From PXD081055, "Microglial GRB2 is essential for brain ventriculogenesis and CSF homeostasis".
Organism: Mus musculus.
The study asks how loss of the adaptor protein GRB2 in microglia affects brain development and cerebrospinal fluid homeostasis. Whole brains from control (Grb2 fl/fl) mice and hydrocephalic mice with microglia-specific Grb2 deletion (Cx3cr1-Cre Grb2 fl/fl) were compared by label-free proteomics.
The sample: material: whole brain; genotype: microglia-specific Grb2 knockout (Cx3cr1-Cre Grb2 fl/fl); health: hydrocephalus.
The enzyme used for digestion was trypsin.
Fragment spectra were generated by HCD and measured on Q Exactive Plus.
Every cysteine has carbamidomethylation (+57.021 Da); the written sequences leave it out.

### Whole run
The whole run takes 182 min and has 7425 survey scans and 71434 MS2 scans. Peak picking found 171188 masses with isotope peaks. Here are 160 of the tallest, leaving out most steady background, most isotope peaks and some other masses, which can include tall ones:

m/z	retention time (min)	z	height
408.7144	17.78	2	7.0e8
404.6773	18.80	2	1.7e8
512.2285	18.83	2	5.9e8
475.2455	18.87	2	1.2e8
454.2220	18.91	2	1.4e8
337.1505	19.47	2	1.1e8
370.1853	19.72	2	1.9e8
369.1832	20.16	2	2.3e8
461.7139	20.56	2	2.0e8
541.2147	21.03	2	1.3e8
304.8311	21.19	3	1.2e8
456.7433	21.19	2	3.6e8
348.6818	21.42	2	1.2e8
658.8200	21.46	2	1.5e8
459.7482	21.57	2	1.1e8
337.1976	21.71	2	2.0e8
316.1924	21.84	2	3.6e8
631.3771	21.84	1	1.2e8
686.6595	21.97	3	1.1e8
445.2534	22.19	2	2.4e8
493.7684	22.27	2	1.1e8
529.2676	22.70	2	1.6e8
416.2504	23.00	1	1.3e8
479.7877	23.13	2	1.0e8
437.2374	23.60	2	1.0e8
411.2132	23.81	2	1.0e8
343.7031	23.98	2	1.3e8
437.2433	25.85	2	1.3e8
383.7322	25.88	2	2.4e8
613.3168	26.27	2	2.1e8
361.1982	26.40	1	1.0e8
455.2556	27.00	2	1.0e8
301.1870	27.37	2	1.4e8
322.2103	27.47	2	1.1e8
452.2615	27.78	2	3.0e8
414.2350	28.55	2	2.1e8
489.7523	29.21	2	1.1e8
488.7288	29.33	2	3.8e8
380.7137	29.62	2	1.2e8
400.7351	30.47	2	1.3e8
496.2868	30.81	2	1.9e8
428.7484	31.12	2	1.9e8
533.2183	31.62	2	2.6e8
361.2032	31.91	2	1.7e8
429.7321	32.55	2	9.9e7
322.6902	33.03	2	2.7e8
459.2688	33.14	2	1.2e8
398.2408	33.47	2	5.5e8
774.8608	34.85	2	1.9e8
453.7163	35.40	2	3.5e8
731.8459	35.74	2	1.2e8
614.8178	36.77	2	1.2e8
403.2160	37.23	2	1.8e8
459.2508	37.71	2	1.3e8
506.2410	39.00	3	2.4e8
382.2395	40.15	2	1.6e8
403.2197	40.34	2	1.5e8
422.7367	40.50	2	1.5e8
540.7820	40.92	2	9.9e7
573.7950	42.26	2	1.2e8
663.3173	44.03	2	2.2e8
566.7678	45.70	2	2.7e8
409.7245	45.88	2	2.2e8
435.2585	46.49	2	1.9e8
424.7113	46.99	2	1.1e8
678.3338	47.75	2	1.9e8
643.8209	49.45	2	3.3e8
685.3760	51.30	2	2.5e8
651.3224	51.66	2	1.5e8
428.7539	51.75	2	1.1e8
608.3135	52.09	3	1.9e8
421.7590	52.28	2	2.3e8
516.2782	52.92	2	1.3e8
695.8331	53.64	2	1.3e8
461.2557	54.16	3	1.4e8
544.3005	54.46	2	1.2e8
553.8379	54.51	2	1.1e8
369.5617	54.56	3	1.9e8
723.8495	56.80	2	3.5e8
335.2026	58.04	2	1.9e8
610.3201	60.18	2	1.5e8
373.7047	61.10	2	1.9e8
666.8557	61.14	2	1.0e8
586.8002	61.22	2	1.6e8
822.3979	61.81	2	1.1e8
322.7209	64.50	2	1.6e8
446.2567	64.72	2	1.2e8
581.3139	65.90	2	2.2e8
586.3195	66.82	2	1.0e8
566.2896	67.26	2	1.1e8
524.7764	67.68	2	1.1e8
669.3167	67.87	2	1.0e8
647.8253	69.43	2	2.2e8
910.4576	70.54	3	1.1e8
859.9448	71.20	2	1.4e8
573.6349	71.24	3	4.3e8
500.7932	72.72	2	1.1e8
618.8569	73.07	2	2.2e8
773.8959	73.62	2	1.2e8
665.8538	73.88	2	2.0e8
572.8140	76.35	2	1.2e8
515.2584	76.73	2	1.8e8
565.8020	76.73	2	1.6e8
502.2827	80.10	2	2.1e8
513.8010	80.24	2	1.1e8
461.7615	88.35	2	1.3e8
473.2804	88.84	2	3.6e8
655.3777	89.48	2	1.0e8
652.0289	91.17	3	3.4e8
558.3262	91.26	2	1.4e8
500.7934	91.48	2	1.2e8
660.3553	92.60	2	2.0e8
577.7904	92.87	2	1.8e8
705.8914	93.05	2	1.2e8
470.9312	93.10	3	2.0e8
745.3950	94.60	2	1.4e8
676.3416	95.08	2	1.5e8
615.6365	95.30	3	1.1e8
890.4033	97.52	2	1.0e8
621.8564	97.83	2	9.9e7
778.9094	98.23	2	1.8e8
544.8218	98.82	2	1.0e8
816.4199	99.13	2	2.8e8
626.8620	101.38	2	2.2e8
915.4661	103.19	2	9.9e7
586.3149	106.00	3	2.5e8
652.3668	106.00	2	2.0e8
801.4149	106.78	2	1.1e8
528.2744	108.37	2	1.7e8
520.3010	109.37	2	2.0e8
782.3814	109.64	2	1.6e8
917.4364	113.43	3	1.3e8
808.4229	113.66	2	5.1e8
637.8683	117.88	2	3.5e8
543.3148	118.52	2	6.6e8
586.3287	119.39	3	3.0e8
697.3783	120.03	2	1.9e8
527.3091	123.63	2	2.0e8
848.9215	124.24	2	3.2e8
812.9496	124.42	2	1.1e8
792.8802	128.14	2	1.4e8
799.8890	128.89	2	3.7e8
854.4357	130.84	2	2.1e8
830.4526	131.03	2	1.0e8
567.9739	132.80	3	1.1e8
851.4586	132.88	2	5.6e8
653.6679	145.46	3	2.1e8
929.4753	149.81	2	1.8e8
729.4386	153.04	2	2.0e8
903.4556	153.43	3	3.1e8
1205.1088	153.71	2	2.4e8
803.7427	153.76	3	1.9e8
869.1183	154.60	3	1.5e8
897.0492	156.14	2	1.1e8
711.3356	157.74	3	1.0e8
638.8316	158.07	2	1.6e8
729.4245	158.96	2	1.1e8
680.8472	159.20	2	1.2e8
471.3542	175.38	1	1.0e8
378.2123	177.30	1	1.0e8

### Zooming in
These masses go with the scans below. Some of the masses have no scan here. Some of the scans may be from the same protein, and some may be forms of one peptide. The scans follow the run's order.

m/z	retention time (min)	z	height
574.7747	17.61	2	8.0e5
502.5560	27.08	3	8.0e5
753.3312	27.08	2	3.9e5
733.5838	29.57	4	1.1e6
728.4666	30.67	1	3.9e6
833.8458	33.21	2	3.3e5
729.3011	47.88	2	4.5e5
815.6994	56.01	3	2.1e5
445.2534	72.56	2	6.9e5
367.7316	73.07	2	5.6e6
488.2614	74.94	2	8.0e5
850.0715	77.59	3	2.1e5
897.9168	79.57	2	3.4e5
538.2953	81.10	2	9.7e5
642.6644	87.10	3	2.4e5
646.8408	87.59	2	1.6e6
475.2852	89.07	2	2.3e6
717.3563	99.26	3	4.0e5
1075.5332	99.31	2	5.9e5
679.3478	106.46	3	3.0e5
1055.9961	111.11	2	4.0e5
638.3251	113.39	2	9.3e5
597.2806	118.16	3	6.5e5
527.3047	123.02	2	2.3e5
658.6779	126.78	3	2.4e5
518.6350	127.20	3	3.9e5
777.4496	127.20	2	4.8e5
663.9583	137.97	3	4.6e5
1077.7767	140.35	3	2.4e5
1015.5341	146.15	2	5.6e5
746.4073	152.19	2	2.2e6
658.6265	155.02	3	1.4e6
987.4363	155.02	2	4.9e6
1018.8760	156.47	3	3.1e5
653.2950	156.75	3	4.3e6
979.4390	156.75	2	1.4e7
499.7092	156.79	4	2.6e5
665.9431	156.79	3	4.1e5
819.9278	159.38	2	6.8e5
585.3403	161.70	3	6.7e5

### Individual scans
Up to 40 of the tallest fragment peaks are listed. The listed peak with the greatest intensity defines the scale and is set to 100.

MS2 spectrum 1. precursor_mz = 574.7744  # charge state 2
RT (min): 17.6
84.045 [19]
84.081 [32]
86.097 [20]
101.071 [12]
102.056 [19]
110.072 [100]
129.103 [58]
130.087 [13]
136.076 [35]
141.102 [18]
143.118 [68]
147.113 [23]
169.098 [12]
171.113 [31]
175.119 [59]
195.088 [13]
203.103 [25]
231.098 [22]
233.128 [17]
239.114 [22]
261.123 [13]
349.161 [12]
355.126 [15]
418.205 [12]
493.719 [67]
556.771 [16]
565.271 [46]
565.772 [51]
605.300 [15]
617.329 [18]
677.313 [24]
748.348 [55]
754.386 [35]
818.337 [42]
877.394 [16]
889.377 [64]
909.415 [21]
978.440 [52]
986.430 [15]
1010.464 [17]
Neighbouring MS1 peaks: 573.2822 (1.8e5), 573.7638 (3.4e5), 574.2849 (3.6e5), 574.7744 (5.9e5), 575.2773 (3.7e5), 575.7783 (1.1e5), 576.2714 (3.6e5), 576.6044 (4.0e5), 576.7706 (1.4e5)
Best match: AVTEASEQGEK (very high)
Fragment assignments: 143.118 a2; 129.103 y1-H2O; 748.348 y7; 978.440 y9; 565.772 parent-H2O^2; 84.081 imm. K-NH3; 171.113 b2; 677.313 y6; 147.113 y1; 84.045 imm. E-H2O; 102.056 imm. E; 877.394 y8; 130.087 y1-NH3; 101.071 imm. Q

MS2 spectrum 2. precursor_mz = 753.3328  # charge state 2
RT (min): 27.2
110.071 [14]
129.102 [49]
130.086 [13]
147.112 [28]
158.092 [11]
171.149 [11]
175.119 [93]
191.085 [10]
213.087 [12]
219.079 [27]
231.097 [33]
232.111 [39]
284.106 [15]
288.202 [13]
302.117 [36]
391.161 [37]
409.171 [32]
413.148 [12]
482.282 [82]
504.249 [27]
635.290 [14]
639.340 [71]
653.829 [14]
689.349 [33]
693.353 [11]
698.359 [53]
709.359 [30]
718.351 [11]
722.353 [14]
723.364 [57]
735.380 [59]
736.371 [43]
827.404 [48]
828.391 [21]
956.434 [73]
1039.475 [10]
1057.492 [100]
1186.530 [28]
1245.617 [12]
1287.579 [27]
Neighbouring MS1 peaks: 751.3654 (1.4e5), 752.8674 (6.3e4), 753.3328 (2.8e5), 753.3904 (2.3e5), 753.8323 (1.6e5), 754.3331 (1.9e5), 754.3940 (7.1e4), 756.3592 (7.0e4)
Best match: MSTETEETDGHLR (very high)
Fragment assignments: 1057.492 y9; 175.119 y1; 482.282 y4; 956.434 y8; 698.359 y6; 827.404 y7; 302.117 b3-H2O; 231.097 int(TE); 1186.530 y10; 1287.579 y11; 219.079 b2; 110.071 imm. H; 635.290 y11-H2O^2; 288.202 y2; 213.087 int(TE-H2O); 158.092 y1-NH3; 1039.475 y9-H2O; 191.085 a2

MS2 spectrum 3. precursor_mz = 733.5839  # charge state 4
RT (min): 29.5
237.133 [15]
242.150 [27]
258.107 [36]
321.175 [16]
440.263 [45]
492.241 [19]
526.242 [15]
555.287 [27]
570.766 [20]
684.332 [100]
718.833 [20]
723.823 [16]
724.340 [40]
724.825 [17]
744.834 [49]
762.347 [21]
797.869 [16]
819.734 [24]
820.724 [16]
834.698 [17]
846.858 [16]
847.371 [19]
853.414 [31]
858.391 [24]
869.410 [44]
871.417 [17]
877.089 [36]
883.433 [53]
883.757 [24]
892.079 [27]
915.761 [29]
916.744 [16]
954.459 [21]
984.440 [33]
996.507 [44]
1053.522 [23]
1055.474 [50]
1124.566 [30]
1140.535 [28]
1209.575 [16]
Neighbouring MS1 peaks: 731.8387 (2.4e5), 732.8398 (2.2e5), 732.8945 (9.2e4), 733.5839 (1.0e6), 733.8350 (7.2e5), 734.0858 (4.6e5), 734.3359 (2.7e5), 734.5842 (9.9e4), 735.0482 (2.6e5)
Best match: unassigned

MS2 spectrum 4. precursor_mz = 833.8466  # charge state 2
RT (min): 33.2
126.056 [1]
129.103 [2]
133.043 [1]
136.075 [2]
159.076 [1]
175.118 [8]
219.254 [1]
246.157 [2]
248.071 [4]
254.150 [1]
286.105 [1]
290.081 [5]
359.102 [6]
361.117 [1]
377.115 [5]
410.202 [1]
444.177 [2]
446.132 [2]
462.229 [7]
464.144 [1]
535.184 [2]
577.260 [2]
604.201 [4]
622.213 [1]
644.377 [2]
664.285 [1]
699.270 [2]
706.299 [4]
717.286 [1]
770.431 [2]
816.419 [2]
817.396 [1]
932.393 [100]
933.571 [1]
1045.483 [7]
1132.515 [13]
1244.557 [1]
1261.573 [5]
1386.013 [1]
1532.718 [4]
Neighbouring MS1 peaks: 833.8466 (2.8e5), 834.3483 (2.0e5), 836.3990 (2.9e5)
Best match: ASSCESIPEEDSEAR (very high)
Fragment assignments: 932.393 y8; 1132.515 y10; 175.118 y1; 462.229 y4; 1045.483 y9; 359.102 int(SCE-H2O); 377.115 int(SCE); 1261.573 y11; 290.081 int(CE); 604.201 b6-H2O; 706.299 y6; 248.071 int(SC); 246.157 y2; 577.260 y5; 535.184 b5; 622.213 b6; 717.286 b7-H2O; 159.076 b2; 464.144 int(SSCE); 133.043 imm. C(cam)

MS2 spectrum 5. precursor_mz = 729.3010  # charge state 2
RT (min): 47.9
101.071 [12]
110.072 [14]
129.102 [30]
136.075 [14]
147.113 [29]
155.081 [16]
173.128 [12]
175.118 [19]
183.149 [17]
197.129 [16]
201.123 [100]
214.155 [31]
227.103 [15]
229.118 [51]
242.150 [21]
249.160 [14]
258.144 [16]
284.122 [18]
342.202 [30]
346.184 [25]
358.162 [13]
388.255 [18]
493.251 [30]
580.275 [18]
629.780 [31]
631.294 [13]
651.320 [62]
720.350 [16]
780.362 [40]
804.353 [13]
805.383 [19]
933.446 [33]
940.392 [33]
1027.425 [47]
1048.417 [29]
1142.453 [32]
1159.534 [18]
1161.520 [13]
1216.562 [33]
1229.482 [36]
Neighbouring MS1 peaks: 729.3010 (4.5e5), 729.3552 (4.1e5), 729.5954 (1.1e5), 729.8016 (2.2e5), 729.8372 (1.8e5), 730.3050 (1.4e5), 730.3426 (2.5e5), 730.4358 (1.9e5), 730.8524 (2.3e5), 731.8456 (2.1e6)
Best match: DLSDSCEGTFGGGR (very high)
Fragment assignments: 201.123 a2; 651.320 y7; 229.118 b2; 1027.425 y10; 780.362 y8; 1229.482 y12; 940.392 y9; 1142.453 y11; 493.251 y5; 346.184 y4; 175.118 y1
Probable second peptide in the scan: QLGPEGACQQLEK (2+, m/z 729.36): 147.113 y1; 242.150 b2; 805.383 y6; 933.446 y8; 1159.534 y10; 1216.562 y11

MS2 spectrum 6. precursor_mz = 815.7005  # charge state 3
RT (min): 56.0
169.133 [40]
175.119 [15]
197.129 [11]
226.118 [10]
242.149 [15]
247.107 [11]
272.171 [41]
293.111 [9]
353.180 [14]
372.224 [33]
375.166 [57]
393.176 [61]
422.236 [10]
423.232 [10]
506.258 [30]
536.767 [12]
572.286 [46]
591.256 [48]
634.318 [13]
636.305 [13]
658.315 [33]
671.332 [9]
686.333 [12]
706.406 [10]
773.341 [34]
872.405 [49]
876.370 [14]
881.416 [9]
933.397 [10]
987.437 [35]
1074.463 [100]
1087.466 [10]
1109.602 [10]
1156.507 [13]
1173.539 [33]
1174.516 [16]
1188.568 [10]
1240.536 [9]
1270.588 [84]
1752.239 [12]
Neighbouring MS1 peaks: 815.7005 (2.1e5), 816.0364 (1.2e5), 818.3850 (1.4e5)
Best match: SSCKQPGMGPGSPVSDVDQEEPR isolated at M+1 (very high)
Fragment assignments: 1074.463 y9; 1270.588 y11; 872.405 y7; 591.256 b5; 272.171 y2; 169.133 int(PV-CO); 987.437 y8; 773.341 y6; 1173.539 y10; 658.315 y5; 175.119 y1; 876.370 b8; 197.129 int(PV); 226.118 int(QP); 933.397 b9; 1087.466 b11

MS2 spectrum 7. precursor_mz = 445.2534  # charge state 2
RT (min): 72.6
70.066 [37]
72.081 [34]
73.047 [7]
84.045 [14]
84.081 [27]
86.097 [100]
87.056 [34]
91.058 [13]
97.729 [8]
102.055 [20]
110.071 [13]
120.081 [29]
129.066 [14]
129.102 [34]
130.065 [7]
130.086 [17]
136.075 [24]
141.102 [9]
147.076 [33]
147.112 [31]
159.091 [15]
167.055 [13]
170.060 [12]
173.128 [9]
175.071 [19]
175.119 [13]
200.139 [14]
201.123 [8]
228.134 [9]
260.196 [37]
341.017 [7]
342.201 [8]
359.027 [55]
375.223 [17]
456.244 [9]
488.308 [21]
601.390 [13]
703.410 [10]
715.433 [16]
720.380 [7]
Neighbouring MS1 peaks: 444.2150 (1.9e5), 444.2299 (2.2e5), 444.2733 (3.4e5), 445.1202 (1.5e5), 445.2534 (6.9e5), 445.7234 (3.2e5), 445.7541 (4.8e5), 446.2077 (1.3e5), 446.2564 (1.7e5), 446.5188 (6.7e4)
Best match: SSNLLDLK (very high)
Fragment assignments: 86.097 imm. L/I; 260.196 y2; 87.056 imm. N; 129.102 y1-H2O; 147.076 a2; 147.112 y1; 84.081 imm. K-NH3; 488.308 y4; 175.071 b2; 130.086 y1-NH3; 375.223 y3; 715.433 y6; 601.390 y5; 456.244 int(NLLD); 342.201 int(LLD)

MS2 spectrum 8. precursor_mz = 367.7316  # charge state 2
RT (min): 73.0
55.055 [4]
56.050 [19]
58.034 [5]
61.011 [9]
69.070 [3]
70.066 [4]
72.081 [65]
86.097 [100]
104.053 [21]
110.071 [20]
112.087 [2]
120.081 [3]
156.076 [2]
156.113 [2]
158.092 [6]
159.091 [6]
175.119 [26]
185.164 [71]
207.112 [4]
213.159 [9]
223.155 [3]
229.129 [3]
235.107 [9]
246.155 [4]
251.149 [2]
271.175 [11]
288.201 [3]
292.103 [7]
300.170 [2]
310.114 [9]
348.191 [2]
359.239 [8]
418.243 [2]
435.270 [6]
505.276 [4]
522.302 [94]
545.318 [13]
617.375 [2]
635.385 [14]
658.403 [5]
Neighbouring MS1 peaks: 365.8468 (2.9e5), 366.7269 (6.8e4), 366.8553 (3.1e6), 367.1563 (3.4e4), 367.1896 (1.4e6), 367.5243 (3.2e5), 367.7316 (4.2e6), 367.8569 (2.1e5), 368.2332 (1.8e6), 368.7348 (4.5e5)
Best match: unassigned

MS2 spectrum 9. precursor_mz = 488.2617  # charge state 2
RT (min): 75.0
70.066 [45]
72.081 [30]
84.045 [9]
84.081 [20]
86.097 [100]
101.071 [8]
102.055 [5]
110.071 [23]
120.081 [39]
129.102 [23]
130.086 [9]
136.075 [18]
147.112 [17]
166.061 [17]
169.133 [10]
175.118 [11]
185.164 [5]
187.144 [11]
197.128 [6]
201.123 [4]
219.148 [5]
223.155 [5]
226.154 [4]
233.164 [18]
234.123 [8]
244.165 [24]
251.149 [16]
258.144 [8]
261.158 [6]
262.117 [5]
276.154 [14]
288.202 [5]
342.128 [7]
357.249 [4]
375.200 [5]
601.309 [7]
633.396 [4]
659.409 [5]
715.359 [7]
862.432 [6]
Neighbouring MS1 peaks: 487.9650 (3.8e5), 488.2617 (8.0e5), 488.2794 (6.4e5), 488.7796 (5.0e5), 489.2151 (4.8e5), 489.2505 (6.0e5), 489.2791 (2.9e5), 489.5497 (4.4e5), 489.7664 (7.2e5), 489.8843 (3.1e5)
Best match: IFNIPDEK (very high)
Fragment assignments: 86.097 imm. L/I; 70.066 imm. P; 120.081 imm. F; 129.102 y1-H2O; 84.081 imm. K-NH3; 233.164 a2; 147.112 y1; 276.154 y2; 84.045 imm. E-H2O; 130.086 y1-NH3; 234.123 int(FN-CO); 258.144 y2-H2O; 342.128 int(PDE); 715.359 y6; 261.158 b2; 862.432 y7; 262.117 int(FN); 375.200 b3; 102.055 imm. E

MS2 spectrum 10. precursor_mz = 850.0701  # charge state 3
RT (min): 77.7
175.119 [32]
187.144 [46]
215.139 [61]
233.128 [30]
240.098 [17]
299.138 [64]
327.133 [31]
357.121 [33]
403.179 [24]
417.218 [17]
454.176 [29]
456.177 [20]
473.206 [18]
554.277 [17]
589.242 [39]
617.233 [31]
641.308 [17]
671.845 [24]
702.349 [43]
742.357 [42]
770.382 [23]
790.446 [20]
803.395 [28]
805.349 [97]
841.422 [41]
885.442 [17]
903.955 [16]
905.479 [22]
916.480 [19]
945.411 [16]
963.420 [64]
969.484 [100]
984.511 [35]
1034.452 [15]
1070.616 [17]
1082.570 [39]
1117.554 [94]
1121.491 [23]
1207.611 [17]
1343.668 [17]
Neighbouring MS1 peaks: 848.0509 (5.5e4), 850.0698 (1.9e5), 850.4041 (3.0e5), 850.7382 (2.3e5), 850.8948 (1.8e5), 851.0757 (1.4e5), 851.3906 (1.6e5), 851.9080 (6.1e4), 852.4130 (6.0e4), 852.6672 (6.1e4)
Best match: TLLYQEHVPTSSASAGTPMEASDR (high)
Fragment assignments: 805.349 y7; 963.420 y9; 215.139 b2; 187.144 a2; 984.511 b8; 175.119 y1; 403.179 y7^2; 1121.491 y11; 473.206 y9-H2O^2; 885.442 b7; 945.411 y9-H2O; 1034.452 y10

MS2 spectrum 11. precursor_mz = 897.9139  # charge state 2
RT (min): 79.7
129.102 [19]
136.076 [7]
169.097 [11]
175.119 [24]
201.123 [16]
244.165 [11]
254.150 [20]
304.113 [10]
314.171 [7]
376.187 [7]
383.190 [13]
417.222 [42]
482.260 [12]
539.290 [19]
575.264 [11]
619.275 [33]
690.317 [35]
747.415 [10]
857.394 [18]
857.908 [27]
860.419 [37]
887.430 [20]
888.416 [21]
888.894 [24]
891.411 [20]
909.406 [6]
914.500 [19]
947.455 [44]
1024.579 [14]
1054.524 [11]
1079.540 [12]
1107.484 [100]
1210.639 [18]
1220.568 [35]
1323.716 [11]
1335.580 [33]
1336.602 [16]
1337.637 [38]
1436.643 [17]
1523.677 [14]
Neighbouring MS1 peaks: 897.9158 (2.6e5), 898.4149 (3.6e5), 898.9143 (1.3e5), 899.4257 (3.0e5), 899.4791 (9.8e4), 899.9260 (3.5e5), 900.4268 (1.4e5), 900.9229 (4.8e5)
Best match: ASLSTDICSGLASDGGGAR (very high)
Fragment assignments: 1107.484 y12; 947.455 y11; 417.222 y5; 860.419 y10; 690.317 y8; 1220.568 y13; 1335.580 y14; 619.275 y7; 175.119 y1; 254.150 b3-H2O; 1436.643 y15; 201.123 int(SL); 1523.677 y16; 575.264 b6; 244.165 a3; 304.113 int(STD)

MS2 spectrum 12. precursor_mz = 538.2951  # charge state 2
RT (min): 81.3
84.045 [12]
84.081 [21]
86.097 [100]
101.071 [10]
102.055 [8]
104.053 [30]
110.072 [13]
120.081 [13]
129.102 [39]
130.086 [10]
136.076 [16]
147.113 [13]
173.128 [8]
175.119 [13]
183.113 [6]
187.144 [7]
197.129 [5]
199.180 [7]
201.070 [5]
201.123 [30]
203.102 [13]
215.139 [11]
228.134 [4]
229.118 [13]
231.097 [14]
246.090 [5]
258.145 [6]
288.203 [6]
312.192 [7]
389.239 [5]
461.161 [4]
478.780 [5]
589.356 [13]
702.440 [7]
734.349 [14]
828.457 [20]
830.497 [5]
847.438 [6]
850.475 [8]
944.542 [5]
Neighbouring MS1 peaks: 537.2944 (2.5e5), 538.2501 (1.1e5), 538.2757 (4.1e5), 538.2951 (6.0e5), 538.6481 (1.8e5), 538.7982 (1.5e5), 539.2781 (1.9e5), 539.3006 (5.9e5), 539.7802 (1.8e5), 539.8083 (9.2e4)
Best match: MNQLSLLEK (very high)
Fragment assignments: 86.097 imm. L/I; 129.102 y1-H2O; 104.053 imm. M; 84.081 imm. K-NH3; 147.113 y1; 589.356 y5; 84.045 imm. E-H2O; 130.086 y1-NH3; 101.071 imm. Q; 102.055 imm. E; 702.440 y6; 258.145 y2-H2O; 389.239 y3; 246.090 b2; 830.497 y7; 944.542 y8

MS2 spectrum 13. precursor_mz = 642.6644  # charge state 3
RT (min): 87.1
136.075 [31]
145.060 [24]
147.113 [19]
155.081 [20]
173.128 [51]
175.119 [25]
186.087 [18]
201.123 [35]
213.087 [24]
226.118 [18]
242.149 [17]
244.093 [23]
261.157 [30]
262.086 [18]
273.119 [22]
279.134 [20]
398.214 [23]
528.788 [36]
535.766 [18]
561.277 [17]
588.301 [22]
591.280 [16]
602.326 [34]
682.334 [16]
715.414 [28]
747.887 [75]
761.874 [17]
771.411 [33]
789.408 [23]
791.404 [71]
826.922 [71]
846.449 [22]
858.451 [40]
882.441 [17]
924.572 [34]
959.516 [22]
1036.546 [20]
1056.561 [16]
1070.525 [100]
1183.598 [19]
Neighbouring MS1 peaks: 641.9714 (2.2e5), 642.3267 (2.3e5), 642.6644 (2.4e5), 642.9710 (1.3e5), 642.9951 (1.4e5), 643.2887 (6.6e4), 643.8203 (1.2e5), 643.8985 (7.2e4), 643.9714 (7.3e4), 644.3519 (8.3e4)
Best match: none found

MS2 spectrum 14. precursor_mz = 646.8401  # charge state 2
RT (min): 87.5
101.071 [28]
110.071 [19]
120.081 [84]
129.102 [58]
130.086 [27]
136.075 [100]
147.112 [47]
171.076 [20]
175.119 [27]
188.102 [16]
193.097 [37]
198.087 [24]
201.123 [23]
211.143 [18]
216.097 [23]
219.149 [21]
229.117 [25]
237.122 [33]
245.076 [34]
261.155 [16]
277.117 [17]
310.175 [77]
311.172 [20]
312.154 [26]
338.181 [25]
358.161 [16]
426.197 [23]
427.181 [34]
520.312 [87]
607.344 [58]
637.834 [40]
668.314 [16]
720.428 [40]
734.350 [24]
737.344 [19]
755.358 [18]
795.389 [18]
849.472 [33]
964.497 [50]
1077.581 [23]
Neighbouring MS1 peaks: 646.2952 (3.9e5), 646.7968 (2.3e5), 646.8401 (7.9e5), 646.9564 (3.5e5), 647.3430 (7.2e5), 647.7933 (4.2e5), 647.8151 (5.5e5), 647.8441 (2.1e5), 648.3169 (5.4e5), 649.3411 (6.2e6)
Best match: QSLDELSPIYK (very high)
Fragment assignments: 136.075 imm. Y; 520.312 y4; 310.175 y2; 129.102 y1-H2O; 607.344 y5; 964.497 y8; 147.112 y1; 720.428 y6; 637.834 parent-H2O^2; 245.076 int(DE); 427.181 b4-NH3; 849.472 y7; 101.071 a1; 130.086 y1-NH3; 312.154 b3-NH3; 229.117 int(LD); 198.087 b2-H2O; 1077.581 y9; 216.097 b2; 201.123 int(SL); 426.197 b4-H2O; 311.172 b3-H2O; 755.358 b7-H2O; 211.143 int(PI); 188.102 a2; 358.161 int(LDE)

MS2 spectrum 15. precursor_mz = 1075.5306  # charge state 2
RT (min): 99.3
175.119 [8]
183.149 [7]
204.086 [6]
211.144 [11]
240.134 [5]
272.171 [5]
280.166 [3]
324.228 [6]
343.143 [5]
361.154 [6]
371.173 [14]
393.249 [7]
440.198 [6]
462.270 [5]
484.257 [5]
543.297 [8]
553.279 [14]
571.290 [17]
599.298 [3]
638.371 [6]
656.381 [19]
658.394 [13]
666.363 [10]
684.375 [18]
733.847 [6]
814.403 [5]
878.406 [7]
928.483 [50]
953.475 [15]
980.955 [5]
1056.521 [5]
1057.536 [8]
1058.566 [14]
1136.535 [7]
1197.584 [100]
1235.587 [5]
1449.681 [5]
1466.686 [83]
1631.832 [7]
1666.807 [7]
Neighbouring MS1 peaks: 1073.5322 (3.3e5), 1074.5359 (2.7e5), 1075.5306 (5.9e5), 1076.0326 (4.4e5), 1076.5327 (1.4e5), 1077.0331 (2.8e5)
Best match: LPLCSLPGDPGDGPQTELQR (high)
Fragment assignments: 1197.584 y11; 1466.686 y14; 928.483 y8; 656.381 a6; 684.375 b6; 571.290 b5; 953.475 b9; 371.173 int(PLC); 553.279 b5-H2O; 211.144 b2; 666.363 b6-H2O; 175.119 y1; 543.297 a5; 183.149 a2; 1666.807 y16; 733.847 y14^2; 361.154 int(LCS); 324.228 b3; 484.257 b4; 343.143 int(LCS-H2O); 599.298 y11^2

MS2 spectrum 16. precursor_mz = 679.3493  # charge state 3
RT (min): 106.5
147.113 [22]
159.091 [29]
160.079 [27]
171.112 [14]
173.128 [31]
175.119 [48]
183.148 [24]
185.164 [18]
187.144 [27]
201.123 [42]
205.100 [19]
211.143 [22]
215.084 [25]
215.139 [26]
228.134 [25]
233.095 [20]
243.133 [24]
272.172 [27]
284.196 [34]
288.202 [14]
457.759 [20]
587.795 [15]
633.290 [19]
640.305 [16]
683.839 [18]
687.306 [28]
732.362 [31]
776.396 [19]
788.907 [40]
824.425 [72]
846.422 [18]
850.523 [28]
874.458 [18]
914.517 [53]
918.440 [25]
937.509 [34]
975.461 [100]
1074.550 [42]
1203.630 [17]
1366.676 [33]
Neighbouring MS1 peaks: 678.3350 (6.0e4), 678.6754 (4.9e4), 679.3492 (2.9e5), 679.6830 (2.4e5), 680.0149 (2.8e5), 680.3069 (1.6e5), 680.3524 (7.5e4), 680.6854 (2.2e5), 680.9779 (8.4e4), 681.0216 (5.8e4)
Best match: MTINPIYEHIGYTTLNR (very high)
Fragment assignments: 824.425 y7; 175.119 y1; 788.907 y13^2; 937.509 y8; 1366.676 y11; 215.084 b2-H2O; 233.095 b2; 205.100 a2; 683.839 y11^2; 640.305 int(PIYEH)
Probable second peptide in the scan: LGLVGWVQNTDR (2+, m/z 679.37): 171.112 b2; 284.196 b3; 633.290 y5; 732.362 y6; 918.440 y7; 975.461 y8

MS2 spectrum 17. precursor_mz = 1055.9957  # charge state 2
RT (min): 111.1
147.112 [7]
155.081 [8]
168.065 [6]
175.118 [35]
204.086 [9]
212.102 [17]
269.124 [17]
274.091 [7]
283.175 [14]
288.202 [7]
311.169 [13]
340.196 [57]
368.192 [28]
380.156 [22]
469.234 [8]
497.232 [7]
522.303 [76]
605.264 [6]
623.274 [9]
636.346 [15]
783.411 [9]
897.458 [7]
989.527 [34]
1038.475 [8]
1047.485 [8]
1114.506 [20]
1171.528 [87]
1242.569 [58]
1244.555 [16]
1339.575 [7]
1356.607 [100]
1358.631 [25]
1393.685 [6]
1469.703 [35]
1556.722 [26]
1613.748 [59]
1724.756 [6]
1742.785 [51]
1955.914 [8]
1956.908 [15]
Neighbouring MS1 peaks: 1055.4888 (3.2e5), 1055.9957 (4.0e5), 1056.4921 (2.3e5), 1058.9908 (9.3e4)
Best match: GPGGVEGSINAGGCNFNSFLR isolated at M+1 (very high)
Fragment assignments: 1356.607 y12; 1171.528 y10; 522.303 y4; 1613.748 y15; 1242.569 y11; 340.196 a5; 1742.785 y16; 1469.703 y13; 175.118 y1; 368.192 b5; 1556.722 y14; 1114.506 y9; 212.102 b3; 269.124 b4; 636.346 y5; 1956.908 y19+i; 311.169 int(PGGV); 623.274 b8-H2O; 783.411 y6; 1955.914 y19; 155.081 b2; 288.202 y2; 1339.575 y12-NH3; 897.458 y7; 497.232 b6; 1724.756 y16-H2O

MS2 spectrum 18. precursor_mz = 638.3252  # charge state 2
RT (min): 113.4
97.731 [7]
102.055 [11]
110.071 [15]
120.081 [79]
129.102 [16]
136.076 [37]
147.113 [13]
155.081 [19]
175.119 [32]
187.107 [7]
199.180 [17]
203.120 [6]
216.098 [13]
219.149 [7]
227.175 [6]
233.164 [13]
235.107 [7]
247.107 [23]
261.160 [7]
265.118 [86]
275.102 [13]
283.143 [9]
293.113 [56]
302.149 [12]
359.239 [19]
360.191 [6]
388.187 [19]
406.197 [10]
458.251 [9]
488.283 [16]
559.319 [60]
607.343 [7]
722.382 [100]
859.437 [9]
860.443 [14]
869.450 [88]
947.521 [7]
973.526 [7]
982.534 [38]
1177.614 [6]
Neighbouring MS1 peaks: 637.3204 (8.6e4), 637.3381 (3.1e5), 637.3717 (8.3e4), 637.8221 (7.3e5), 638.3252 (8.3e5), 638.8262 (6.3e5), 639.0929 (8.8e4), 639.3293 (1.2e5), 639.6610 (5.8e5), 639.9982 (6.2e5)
Best match: EYLFYAEALR isolated at M+1 (high)
Fragment assignments: 722.382 y6; 869.450 y7; 265.118 a2; 120.081 imm. F; 559.319 y5; 293.113 b2; 982.534 y8; 136.076 imm. Y; 175.119 y1; 359.239 y3; 388.187 b3-H2O; 488.283 y4; 233.164 int(LF-CO); 275.102 b2-H2O; 102.055 a1; 406.197 b3; 235.107 int(YA); 261.160 int(LF)

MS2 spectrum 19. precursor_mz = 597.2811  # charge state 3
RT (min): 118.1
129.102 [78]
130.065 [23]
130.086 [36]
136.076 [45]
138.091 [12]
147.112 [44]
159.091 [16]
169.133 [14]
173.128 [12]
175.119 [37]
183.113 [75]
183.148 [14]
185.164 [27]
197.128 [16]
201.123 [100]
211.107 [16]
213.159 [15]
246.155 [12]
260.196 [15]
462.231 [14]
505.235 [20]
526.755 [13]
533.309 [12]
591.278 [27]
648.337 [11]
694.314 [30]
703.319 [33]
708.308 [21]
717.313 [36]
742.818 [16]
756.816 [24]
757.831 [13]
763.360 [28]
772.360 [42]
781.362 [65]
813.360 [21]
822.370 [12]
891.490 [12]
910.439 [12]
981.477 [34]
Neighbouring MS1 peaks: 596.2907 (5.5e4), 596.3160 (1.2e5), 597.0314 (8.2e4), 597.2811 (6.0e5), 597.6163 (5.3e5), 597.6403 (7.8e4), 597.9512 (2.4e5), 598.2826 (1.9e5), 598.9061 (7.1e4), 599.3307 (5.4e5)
Best match: EVGVYEALKDDSWLK, carrying a calcium ion in place of two protons (+37.947 Da) at an undetermined site (high)
Fragment assignments: 201.123 a2; 129.102 y1-H2O; 781.362 y13^2; 136.076 imm. Y; 147.112 y1; 772.360 y13-H2O^2; 130.086 y1-NH3; 703.319 y11^2; 694.314 y11-H2O^2; 763.360 y6; 591.278 parent-H2O^3; 756.816 b13-H2O^2; 813.360 b14-H2O^2; 505.235 b9-H2O^2; 159.091 imm. W; 211.107 b2-H2O; 260.196 y2; 822.370 b14^2; 533.309 y4; 648.337 y5

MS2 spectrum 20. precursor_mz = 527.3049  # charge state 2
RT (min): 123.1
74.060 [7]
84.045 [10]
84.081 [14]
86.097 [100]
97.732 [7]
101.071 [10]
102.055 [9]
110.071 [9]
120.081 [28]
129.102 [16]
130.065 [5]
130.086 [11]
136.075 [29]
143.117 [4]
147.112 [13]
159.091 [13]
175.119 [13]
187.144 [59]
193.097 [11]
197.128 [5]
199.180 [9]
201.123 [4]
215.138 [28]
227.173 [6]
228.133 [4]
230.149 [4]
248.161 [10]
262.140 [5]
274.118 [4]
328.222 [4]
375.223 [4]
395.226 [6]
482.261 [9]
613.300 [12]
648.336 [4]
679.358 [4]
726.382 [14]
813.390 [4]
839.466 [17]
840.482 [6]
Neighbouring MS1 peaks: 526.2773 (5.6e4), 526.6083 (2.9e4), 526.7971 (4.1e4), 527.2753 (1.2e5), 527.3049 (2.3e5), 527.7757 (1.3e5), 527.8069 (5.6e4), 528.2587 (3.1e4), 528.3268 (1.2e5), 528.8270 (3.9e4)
Best match: TLLLMSFTK (very high)
Fragment assignments: 86.097 imm. L/I; 187.144 a2; 120.081 imm. F; 215.138 b2; 839.466 y7; 129.102 y1-H2O; 84.081 imm. K-NH3; 726.382 y6; 147.112 y1; 613.300 y5; 130.086 y1-NH3; 248.161 y2; 482.261 y4; 199.180 int(LL-CO); 74.060 a1; 395.226 y3; 227.173 int(LL); 197.128 b2-H2O; 328.222 b3; 230.149 y2-H2O

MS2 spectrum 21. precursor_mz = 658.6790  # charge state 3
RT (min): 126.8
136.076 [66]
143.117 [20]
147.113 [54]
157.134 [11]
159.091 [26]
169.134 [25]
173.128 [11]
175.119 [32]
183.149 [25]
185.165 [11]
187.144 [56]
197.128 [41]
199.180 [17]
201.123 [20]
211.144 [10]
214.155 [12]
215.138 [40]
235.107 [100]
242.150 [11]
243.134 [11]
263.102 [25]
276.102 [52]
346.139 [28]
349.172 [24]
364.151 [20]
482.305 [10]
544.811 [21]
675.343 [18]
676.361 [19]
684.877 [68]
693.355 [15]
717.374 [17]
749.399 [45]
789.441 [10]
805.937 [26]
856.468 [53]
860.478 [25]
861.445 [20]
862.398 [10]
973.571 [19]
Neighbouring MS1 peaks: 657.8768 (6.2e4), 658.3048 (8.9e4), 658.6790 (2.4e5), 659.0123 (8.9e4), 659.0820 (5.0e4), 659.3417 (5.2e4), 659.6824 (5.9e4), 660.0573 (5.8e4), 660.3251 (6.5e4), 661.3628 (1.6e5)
Best match: DFTLEPLRGDLPSALSDK (high)
Fragment assignments: 235.107 a2; 684.877 y13^2; 187.144 int(TL-CO); 147.113 y1; 856.468 y16^2; 749.399 y14^2; 197.128 int(TL-H2O); 215.138 int(TL); 346.139 b3-H2O; 805.937 y15^2; 183.149 int(PL-CO); 263.102 b2; 349.172 y3; 364.151 b3; 201.123 int(LS); 676.361 y13-NH3^2; 717.374 y7; 173.128 int(LS-CO); 243.134 int(LE); 211.144 int(PL)

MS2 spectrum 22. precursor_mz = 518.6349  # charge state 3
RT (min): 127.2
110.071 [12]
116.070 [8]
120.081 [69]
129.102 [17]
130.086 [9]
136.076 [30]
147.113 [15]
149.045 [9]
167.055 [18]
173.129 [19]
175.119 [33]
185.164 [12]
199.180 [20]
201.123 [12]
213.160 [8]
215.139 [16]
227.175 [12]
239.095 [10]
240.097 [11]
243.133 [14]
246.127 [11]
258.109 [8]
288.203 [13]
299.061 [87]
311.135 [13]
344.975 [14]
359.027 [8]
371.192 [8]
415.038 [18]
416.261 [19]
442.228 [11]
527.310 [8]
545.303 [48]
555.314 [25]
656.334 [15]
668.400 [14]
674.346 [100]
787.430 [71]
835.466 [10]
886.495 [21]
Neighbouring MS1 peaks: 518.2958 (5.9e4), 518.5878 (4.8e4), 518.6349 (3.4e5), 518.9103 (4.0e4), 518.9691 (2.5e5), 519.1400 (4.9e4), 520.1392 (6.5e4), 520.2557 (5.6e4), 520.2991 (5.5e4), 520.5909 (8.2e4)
Best match: LLEQALVIEEQLR (very high)
Fragment assignments: 674.346 y5; 787.430 y6; 545.303 y4; 175.119 y1; 555.314 b5; 886.495 y7; 199.180 a2; 416.261 y3; 215.139 int(LE-CO); 656.334 y5-H2O; 668.400 b6; 243.133 int(LE); 288.203 y2; 185.164 int(LV-CO); 227.175 b2; 240.097 int(EQ-H2O); 442.228 int(LEQA); 371.192 int(LEQ); 258.109 int(EQ); 213.160 int(LV)

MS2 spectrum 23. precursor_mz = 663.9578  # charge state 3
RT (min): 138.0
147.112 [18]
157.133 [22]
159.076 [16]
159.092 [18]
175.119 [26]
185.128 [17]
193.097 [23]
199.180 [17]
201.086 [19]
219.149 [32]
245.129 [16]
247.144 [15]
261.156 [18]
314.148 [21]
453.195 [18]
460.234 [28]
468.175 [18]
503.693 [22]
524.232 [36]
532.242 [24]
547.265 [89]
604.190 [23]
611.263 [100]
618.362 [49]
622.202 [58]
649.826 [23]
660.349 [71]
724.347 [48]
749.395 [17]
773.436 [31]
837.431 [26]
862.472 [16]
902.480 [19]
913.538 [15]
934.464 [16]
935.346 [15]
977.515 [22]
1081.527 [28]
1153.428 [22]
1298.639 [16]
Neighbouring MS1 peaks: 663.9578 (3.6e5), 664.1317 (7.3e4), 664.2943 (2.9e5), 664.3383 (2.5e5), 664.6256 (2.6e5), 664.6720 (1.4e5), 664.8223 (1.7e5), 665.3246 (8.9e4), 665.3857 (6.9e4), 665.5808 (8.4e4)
Best match: M[Oxidation]EDTEPFSAELLSAMM[Oxidation]R (low); M[Oxidation]EDTEPFSAELLSAM[Oxidation]MR (very low)
Same sequence; the site is what is uncertain.
Fragment assignments, taking the likeliest candidate: 611.263 y5; 547.265 y5-CH4SO; 660.349 y6-CH4SO; 622.202 b5; 724.347 y6; 524.232 y4; 773.436 y7-CH4SO; 460.234 y4-CH4SO; 175.119 y1; 837.431 y7; 532.242 int(PFSAE); 604.190 b5-H2O; 1153.428 b10; 902.480 y8-CH4SO; 453.195 y3; 935.346 b8-H2O

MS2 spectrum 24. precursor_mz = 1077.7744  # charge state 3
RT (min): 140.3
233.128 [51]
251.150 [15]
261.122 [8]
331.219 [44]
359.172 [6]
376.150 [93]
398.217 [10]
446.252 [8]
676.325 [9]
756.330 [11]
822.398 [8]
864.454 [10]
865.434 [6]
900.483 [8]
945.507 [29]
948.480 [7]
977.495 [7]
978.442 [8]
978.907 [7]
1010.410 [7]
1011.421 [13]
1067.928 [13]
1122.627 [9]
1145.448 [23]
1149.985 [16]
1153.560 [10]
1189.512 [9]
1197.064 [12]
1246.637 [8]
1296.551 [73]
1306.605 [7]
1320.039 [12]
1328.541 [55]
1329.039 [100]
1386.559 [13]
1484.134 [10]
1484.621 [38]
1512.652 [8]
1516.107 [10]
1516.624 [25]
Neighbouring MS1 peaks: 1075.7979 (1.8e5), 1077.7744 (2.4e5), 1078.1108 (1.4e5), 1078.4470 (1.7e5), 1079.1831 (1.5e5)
Best match: AQPYDPN[Deamidated]FYDETYDYGGFTMM[Oxidation]FDDRR (low); AQPYDPN[Deamidated]FYDETYDYGGFTM[Oxidation]MFDDRR (low)
Same sequence; the site is what is uncertain.
Fragment assignments, taking the likeliest candidate: 1329.039 y21^2; 376.150 int(PYD); 331.219 y2; 1484.621 y24-CH4SO^2; 1516.624 y24^2; 1386.559 y22^2; 1067.928 y17^2; 1320.039 y21-H2O^2; 756.330 y12^2; 446.252 y3; 1010.410 y16^2

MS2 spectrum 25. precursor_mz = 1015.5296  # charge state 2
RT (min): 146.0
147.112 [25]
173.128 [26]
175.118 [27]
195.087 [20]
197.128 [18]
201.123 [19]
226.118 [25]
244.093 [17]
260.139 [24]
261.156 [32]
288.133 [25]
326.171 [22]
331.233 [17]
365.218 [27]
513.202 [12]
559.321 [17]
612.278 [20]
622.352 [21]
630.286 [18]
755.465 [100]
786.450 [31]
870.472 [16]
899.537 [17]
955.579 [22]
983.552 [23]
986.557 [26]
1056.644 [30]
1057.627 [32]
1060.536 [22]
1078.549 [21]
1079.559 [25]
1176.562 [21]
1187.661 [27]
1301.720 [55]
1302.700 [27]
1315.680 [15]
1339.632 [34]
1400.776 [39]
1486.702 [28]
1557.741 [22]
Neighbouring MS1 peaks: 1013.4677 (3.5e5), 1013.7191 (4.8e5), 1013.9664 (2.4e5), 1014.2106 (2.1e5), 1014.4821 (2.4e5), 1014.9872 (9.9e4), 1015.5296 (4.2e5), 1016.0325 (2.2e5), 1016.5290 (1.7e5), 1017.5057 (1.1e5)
Best match: TWGADVVNMTTVPEVVLAK (high)
Fragment assignments: 755.465 y7; 1301.720 y12; 1400.776 y13; 1187.661 y11; 147.112 y1; 288.133 b2; 260.139 a2; 955.579 y9; 326.171 int(VPE); 612.278 b6-H2O; 201.123 y2-NH3; 630.286 b6; 197.128 int(VP); 244.093 int(GAD); 331.233 y3

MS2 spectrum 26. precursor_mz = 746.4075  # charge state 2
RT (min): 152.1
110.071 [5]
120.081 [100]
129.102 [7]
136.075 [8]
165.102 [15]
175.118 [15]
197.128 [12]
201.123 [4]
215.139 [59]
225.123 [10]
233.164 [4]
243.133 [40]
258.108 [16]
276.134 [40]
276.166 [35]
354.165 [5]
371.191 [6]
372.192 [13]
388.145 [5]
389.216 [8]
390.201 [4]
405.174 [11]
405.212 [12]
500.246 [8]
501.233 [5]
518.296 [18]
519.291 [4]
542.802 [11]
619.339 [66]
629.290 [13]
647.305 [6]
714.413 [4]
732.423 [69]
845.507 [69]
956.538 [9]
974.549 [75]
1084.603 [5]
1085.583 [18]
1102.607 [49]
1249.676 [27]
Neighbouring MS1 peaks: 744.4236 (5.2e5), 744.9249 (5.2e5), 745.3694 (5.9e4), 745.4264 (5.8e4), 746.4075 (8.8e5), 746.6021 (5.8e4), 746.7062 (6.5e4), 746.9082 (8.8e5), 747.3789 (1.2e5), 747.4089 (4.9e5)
Best match: ELFQELLTLETR (very high)
Fragment assignments: 120.081 imm. F; 974.549 y8; 845.507 y7; 732.423 y6; 619.339 y5; 215.139 a2; 1102.607 y9; 276.134 int(FQ); 243.133 b2; 276.166 y2; 1249.676 y10; 518.296 y4; 1085.583 y9-NH3; 258.108 int(QE); 175.118 y1; 629.290 b5-H2O; 372.192 b3-H2O; 405.212 y3; 405.174 int(FQE); 542.802 y9-H2O^2; 225.123 b2-H2O; 956.538 y8-H2O; 389.216 int(LFQ); 500.246 b4-H2O; 647.305 b5; 371.191 int(QEL); 1084.603 y9-H2O; 501.233 b4-NH3; 390.201 b3; 714.413 y6-H2O

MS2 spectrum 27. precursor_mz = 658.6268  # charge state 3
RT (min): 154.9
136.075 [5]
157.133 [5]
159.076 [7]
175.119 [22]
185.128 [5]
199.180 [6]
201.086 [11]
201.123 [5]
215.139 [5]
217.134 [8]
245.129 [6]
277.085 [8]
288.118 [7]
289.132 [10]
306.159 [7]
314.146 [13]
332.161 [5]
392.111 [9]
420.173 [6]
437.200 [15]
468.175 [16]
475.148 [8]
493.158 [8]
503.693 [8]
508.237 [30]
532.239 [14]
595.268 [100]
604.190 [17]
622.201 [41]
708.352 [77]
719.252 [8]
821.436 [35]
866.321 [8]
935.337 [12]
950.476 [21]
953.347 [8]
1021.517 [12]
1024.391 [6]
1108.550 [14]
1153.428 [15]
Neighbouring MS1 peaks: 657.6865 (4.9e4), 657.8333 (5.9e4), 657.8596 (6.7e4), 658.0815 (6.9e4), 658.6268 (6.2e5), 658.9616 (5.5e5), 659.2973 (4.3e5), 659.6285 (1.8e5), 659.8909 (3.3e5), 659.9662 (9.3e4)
Best match: M[Oxidation]EDTEPFSAELLSAMMR (very high)
Fragment assignments: 595.268 y5; 708.352 y6; 622.201 b5; 821.436 y7; 508.237 y4; 175.119 y1; 950.476 y8; 604.190 b5-H2O; 437.200 y3; 1153.428 b10; 532.239 int(PFSAE); 1108.550 y10; 314.146 int(PFS-H2O); 935.337 b8-H2O; 1021.517 y9; 201.086 int(AE); 289.132 y2-NH3; 392.111 b3; 719.252 b6; 475.148 b4-H2O; 277.085 b2; 217.134 int(PF-CO); 866.321 b7; 493.158 b4; 953.347 b8; 159.076 int(SA); 306.159 y2; 288.118 int(SAE); 1024.391 b9; 420.173 y3-NH3; 245.129 int(PF); 332.161 int(PFS); 201.123 int(LS)

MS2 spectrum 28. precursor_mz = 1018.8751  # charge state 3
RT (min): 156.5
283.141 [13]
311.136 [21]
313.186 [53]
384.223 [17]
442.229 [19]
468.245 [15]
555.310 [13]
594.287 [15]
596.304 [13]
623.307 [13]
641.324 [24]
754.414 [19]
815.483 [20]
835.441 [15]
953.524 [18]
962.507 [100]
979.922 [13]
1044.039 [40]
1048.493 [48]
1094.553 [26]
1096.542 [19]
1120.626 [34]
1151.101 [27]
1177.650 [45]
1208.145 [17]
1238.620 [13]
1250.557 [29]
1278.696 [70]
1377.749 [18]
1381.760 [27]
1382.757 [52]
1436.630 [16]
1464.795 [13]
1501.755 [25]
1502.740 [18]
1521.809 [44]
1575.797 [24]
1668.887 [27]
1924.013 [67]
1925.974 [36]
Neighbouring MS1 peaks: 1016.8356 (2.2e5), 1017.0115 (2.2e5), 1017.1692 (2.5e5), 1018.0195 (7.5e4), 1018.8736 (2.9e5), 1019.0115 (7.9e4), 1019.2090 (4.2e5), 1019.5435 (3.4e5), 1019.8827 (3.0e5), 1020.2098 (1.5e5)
Best match: LAQAGAEILTYPSAFGSVTGPAHWEVLLR (very high)
Fragment assignments: 962.507 y18^2; 1278.696 y11; 1924.013 y18; 313.186 b3; 1177.650 y10; 1521.809 y14; 1044.039 y19^2; 1120.626 y9; 1151.101 y21^2; 1668.887 y15; 1094.553 y20^2; 641.324 b7; 815.483 y6; 754.414 b8; 1377.749 y12; 384.223 b4; 1464.795 y13; 623.307 b7-H2O
Probable second peptide in the scan: FKEPPAYGPMCDILWSDPLEDFGNEK (3+, m/z 1019.13): 594.287 y5; 1048.493 y9; 1250.557 y11; 1436.630 y12

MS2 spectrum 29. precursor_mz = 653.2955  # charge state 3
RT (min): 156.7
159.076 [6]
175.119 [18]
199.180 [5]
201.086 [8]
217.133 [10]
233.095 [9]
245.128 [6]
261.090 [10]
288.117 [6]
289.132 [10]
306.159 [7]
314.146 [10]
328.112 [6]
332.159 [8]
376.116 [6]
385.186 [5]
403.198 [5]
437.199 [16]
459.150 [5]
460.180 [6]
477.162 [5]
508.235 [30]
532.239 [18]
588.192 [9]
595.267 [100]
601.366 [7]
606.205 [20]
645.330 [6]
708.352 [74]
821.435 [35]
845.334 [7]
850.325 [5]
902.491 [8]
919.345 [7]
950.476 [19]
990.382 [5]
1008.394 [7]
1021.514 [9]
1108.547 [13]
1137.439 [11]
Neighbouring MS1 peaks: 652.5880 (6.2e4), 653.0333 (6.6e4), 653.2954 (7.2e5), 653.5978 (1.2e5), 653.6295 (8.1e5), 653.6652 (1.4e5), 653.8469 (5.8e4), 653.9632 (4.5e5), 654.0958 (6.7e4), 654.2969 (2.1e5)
Relative to scan 27, the neutral mass is about 15.99 Da lighter. Shared peaks include scan 27's y3, y4, y5, y6, y7, y8, y9 and y10. Moved by the same mass: that scan's b2 to 261.090, b3 to 376.116, b4 to 477.162, b5 to 606.205, b7 to 850.325.
Best match: MEDTEPFSAELLSAMMR (very high)
Fragment assignments: 595.267 y5; 708.352 y6; 821.435 y7; 508.235 y4; 606.205 b5; 950.476 y8; 532.239 int(PFSAE); 175.119 y1; 437.199 y3; 1108.547 y10; 1137.439 b10; 314.146 int(PFS-H2O); 217.133 int(PF-CO); 289.132 y2-NH3; 261.090 b2; 588.192 b5-H2O; 233.095 a2; 1021.514 y9; 332.159 int(PFS); 201.086 int(AE); 919.345 b8-H2O; 306.159 y2; 1008.394 b9; 245.128 int(PF); 159.076 int(SA); 376.116 b3; 288.117 int(SAE); 477.162 b4; 403.198 int(PFSA); 990.382 b9-H2O; 850.325 b7; 459.150 b4-H2O

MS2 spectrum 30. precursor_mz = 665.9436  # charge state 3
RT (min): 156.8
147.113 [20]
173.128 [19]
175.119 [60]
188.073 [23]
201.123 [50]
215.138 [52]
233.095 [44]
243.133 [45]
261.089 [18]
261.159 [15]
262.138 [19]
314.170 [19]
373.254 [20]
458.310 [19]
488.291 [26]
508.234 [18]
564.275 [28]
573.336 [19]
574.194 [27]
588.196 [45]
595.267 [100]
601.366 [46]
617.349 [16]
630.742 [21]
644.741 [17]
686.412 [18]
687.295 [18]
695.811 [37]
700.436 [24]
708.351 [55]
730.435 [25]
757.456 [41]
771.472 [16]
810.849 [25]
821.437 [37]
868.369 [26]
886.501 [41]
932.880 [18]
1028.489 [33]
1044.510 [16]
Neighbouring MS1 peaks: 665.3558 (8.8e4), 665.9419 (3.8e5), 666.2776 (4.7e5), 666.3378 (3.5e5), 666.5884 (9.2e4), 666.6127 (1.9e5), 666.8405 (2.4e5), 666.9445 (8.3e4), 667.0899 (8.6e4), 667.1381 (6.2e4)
Compared with scan 29, the neutral mass is about 37.94 Da heavier. The peaks in common include scan 29's b2, y1, y4, y5, y6 and y7.
Best match: MEDTEPFSAELLSAMMR with a calcium ion in place of two protons (+37.947 Da) (unlocalised) (high)
Fragment assignments: 595.267 y5; 175.119 y1; 708.351 y6; 201.123 int(LS); 588.196 b5-H2O; 233.095 a2; 695.811 y12^2; 821.437 y7; 868.369 y15^2; 810.849 y14^2; 173.128 int(LS-CO); 687.295 y12-NH3^2; 508.234 y4; 932.880 y16^2; 261.089 b2

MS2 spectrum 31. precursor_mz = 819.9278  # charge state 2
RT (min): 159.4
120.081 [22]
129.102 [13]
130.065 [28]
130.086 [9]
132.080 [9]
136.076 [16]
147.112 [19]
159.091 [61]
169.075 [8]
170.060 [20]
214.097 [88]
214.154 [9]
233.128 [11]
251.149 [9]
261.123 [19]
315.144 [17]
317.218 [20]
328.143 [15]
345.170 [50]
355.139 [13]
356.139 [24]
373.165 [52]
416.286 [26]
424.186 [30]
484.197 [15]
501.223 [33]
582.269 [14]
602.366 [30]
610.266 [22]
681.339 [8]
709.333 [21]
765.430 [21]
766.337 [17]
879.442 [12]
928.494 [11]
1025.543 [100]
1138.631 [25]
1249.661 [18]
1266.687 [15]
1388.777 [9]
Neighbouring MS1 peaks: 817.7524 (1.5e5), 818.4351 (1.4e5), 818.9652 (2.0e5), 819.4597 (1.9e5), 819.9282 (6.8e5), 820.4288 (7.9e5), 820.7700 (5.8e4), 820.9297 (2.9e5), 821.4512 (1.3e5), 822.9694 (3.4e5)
Best match: WWQLPYYWVGIK (very high)
Fragment assignments: 1025.543 y8; 159.091 imm. W; 373.165 b2; 345.170 a2; 501.223 b3; 424.186 int(PYY); 602.366 y5; 416.286 y4; 1138.631 y9; 610.266 int(PYYW); 765.430 y6; 709.333 int(PYYWV); 317.218 y3; 147.112 y1; 261.123 int(PY); 1249.661 y10-NH3; 315.144 int(WQ); 136.076 imm. Y; 1266.687 y10; 484.197 b3-NH3; 129.102 y1-H2O; 233.128 int(PY-CO); 928.494 y7; 130.086 y1-NH3

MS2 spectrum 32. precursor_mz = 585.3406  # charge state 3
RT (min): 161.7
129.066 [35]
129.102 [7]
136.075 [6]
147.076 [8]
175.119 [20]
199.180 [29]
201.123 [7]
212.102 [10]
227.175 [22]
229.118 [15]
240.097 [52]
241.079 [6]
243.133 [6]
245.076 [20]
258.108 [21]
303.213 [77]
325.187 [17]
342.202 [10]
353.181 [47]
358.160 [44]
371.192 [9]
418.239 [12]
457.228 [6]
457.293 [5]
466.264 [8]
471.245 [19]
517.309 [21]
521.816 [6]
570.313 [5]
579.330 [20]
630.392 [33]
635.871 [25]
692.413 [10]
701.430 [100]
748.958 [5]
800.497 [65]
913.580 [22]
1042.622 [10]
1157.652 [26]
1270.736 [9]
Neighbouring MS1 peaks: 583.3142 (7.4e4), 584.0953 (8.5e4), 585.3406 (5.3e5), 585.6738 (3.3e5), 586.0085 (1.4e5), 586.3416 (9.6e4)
Best match: EQLLLDELVALVDKR (very high)
Fragment assignments: 701.430 y6; 303.213 y2; 800.497 y7; 240.097 b2-H2O; 353.181 b3-H2O; 358.160 int(LDE); 630.392 y5; 199.180 int(LL-CO); 1157.652 y10; 635.871 y11^2; 913.580 y8; 227.175 int(LL); 258.108 b2; 517.309 y4; 245.076 int(DE); 579.330 y10^2; 175.119 y1; 471.245 int(LLDE); 229.118 int(LD); 418.239 y3; 342.202 int(LLD); 1042.622 y9; 692.413 y12^2; 1270.736 y11; 371.192 b3; 466.264 b4-H2O; 201.123 int(LD-CO); 243.133 int(EL); 457.228 int(DELV); 521.816 y9^2; 241.079 b2-NH3; 457.293 y8^2; 748.958 y13^2

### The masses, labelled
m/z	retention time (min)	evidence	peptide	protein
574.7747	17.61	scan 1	AVTEASEQGEK	Ehbp1
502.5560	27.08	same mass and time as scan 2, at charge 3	MSTETEETDGHLR	Usp15
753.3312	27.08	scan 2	MSTETEETDGHLR	Usp15
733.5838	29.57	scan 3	not assigned	-
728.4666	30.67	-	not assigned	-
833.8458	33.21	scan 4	ASSCESIPEEDSEAR	Sphkap
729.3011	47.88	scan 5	DLSDSCEGTFGGGR	Wnk2
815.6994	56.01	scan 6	SSCKQPGMGPGSPVSDVDQEEPR isolated at M+1	Plppr3
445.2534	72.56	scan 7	SSNLLDLK	Carm1
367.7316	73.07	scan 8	not assigned	-
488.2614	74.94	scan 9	IFNIPDEK	Usp15
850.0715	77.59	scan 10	TLLYQEHVPTSSASAGTPMEASDR	Wnk2
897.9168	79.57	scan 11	ASLSTDICSGLASDGGGAR	Wnk2
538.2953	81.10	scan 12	MNQLSLLEK	Ehbp1
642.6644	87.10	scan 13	not assigned	-
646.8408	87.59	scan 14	QSLDELSPIYK	Diras1
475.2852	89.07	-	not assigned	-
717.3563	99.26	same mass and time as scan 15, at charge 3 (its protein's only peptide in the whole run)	LPLCSLPGDPGDGPQTELQR	Atxn7l3b (rests on one peptide)
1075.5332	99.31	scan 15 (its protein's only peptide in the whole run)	LPLCSLPGDPGDGPQTELQR	Atxn7l3b (rests on one peptide)
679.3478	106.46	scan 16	MTINPIYEHIGYTTLNR	Chn1
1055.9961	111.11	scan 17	GPGGVEGSINAGGCNFNSFLR isolated at M+1	Plppr3
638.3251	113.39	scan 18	EYLFYAEALR isolated at M+1	-
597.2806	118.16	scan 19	EVGVYEALKDDSWLK with a calcium ion in place of two protons (+37.947 Da) (unlocalised)	Mdh1
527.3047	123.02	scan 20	TLLLMSFTK	Trappc10
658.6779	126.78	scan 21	DFTLEPLRGDLPSALSDK	Wnk2
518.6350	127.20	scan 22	LLEQALVIEEQLR	Chd4 (or a close relative)
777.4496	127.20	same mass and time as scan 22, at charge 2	LLEQALVIEEQLR	Chd4 (or a close relative)
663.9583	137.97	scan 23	M[Oxidation]EDTEPFSAELLSAMM[Oxidation]R (site uncertain)	Gnao1
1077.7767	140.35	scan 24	AQPYDPN[Deamidated]FYDETYDYGGFTMM[Oxidation]FDDRR (site uncertain)	Hnrnpk
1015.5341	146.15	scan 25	TWGADVVNMTTVPEVVLAK	Mtap
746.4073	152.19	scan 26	ELFQELLTLETR	Diras1
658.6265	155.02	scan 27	M[Oxidation]EDTEPFSAELLSAMMR	Gnao1
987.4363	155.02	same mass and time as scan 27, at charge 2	M[Oxidation]EDTEPFSAELLSAMMR	Gnao1
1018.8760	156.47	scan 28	LAQAGAEILTYPSAFGSVTGPAHWEVLLR	Nit1
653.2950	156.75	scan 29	MEDTEPFSAELLSAMMR	Gnao1
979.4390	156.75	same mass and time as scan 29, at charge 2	MEDTEPFSAELLSAMMR	Gnao1
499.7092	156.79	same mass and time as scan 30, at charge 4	MEDTEPFSAELLSAMMR + a calcium ion in place of two protons (+37.947 Da) (site open)	Gnao1
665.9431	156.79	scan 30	MEDTEPFSAELLSAMMR, carrying a calcium ion in place of two protons (+37.947 Da) at an undetermined site	Gnao1
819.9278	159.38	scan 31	WWQLPYYWVGIK	Gpd2
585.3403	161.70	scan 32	EQLLLDELVALVDKR	Ehbp1

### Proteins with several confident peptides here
- Scans 1, 12 and 32: 3 peptides of EH domain-binding protein 1 (Ehbp1, Q69ZW3). These scans cover residues 975-985, 1133-1141 and 1175-1189 of its 1231 residues.
- Scans 2 and 9: 2 peptides of Ubiquitin carboxyl-terminal hydrolase 15 (Usp15, Q8R5H1). These scans cover residues 168-175 and 620-632 of its 981 residues.
- Scans 5, 10, 11 and 21: 4 peptides of Serine/threonine-protein kinase WNK2 (Wnk2, Q3UH66). These scans cover residues 1096-1109, 1514-1555 and 1950-1968 of its 2149 residues.
- Scans 6 and 17: 2 peptides of Phospholipid phosphatase-related protein type 3 (Plppr3, Q7TPB0). These scans cover residues 106-126 and 630-652 of its 716 residues.
- Scans 14 and 26: 2 peptides of GTP-binding protein Di-Ras1 (Diras1, Q91Z61). These scans cover residues 92-102 and 159-170 of its 198 residues.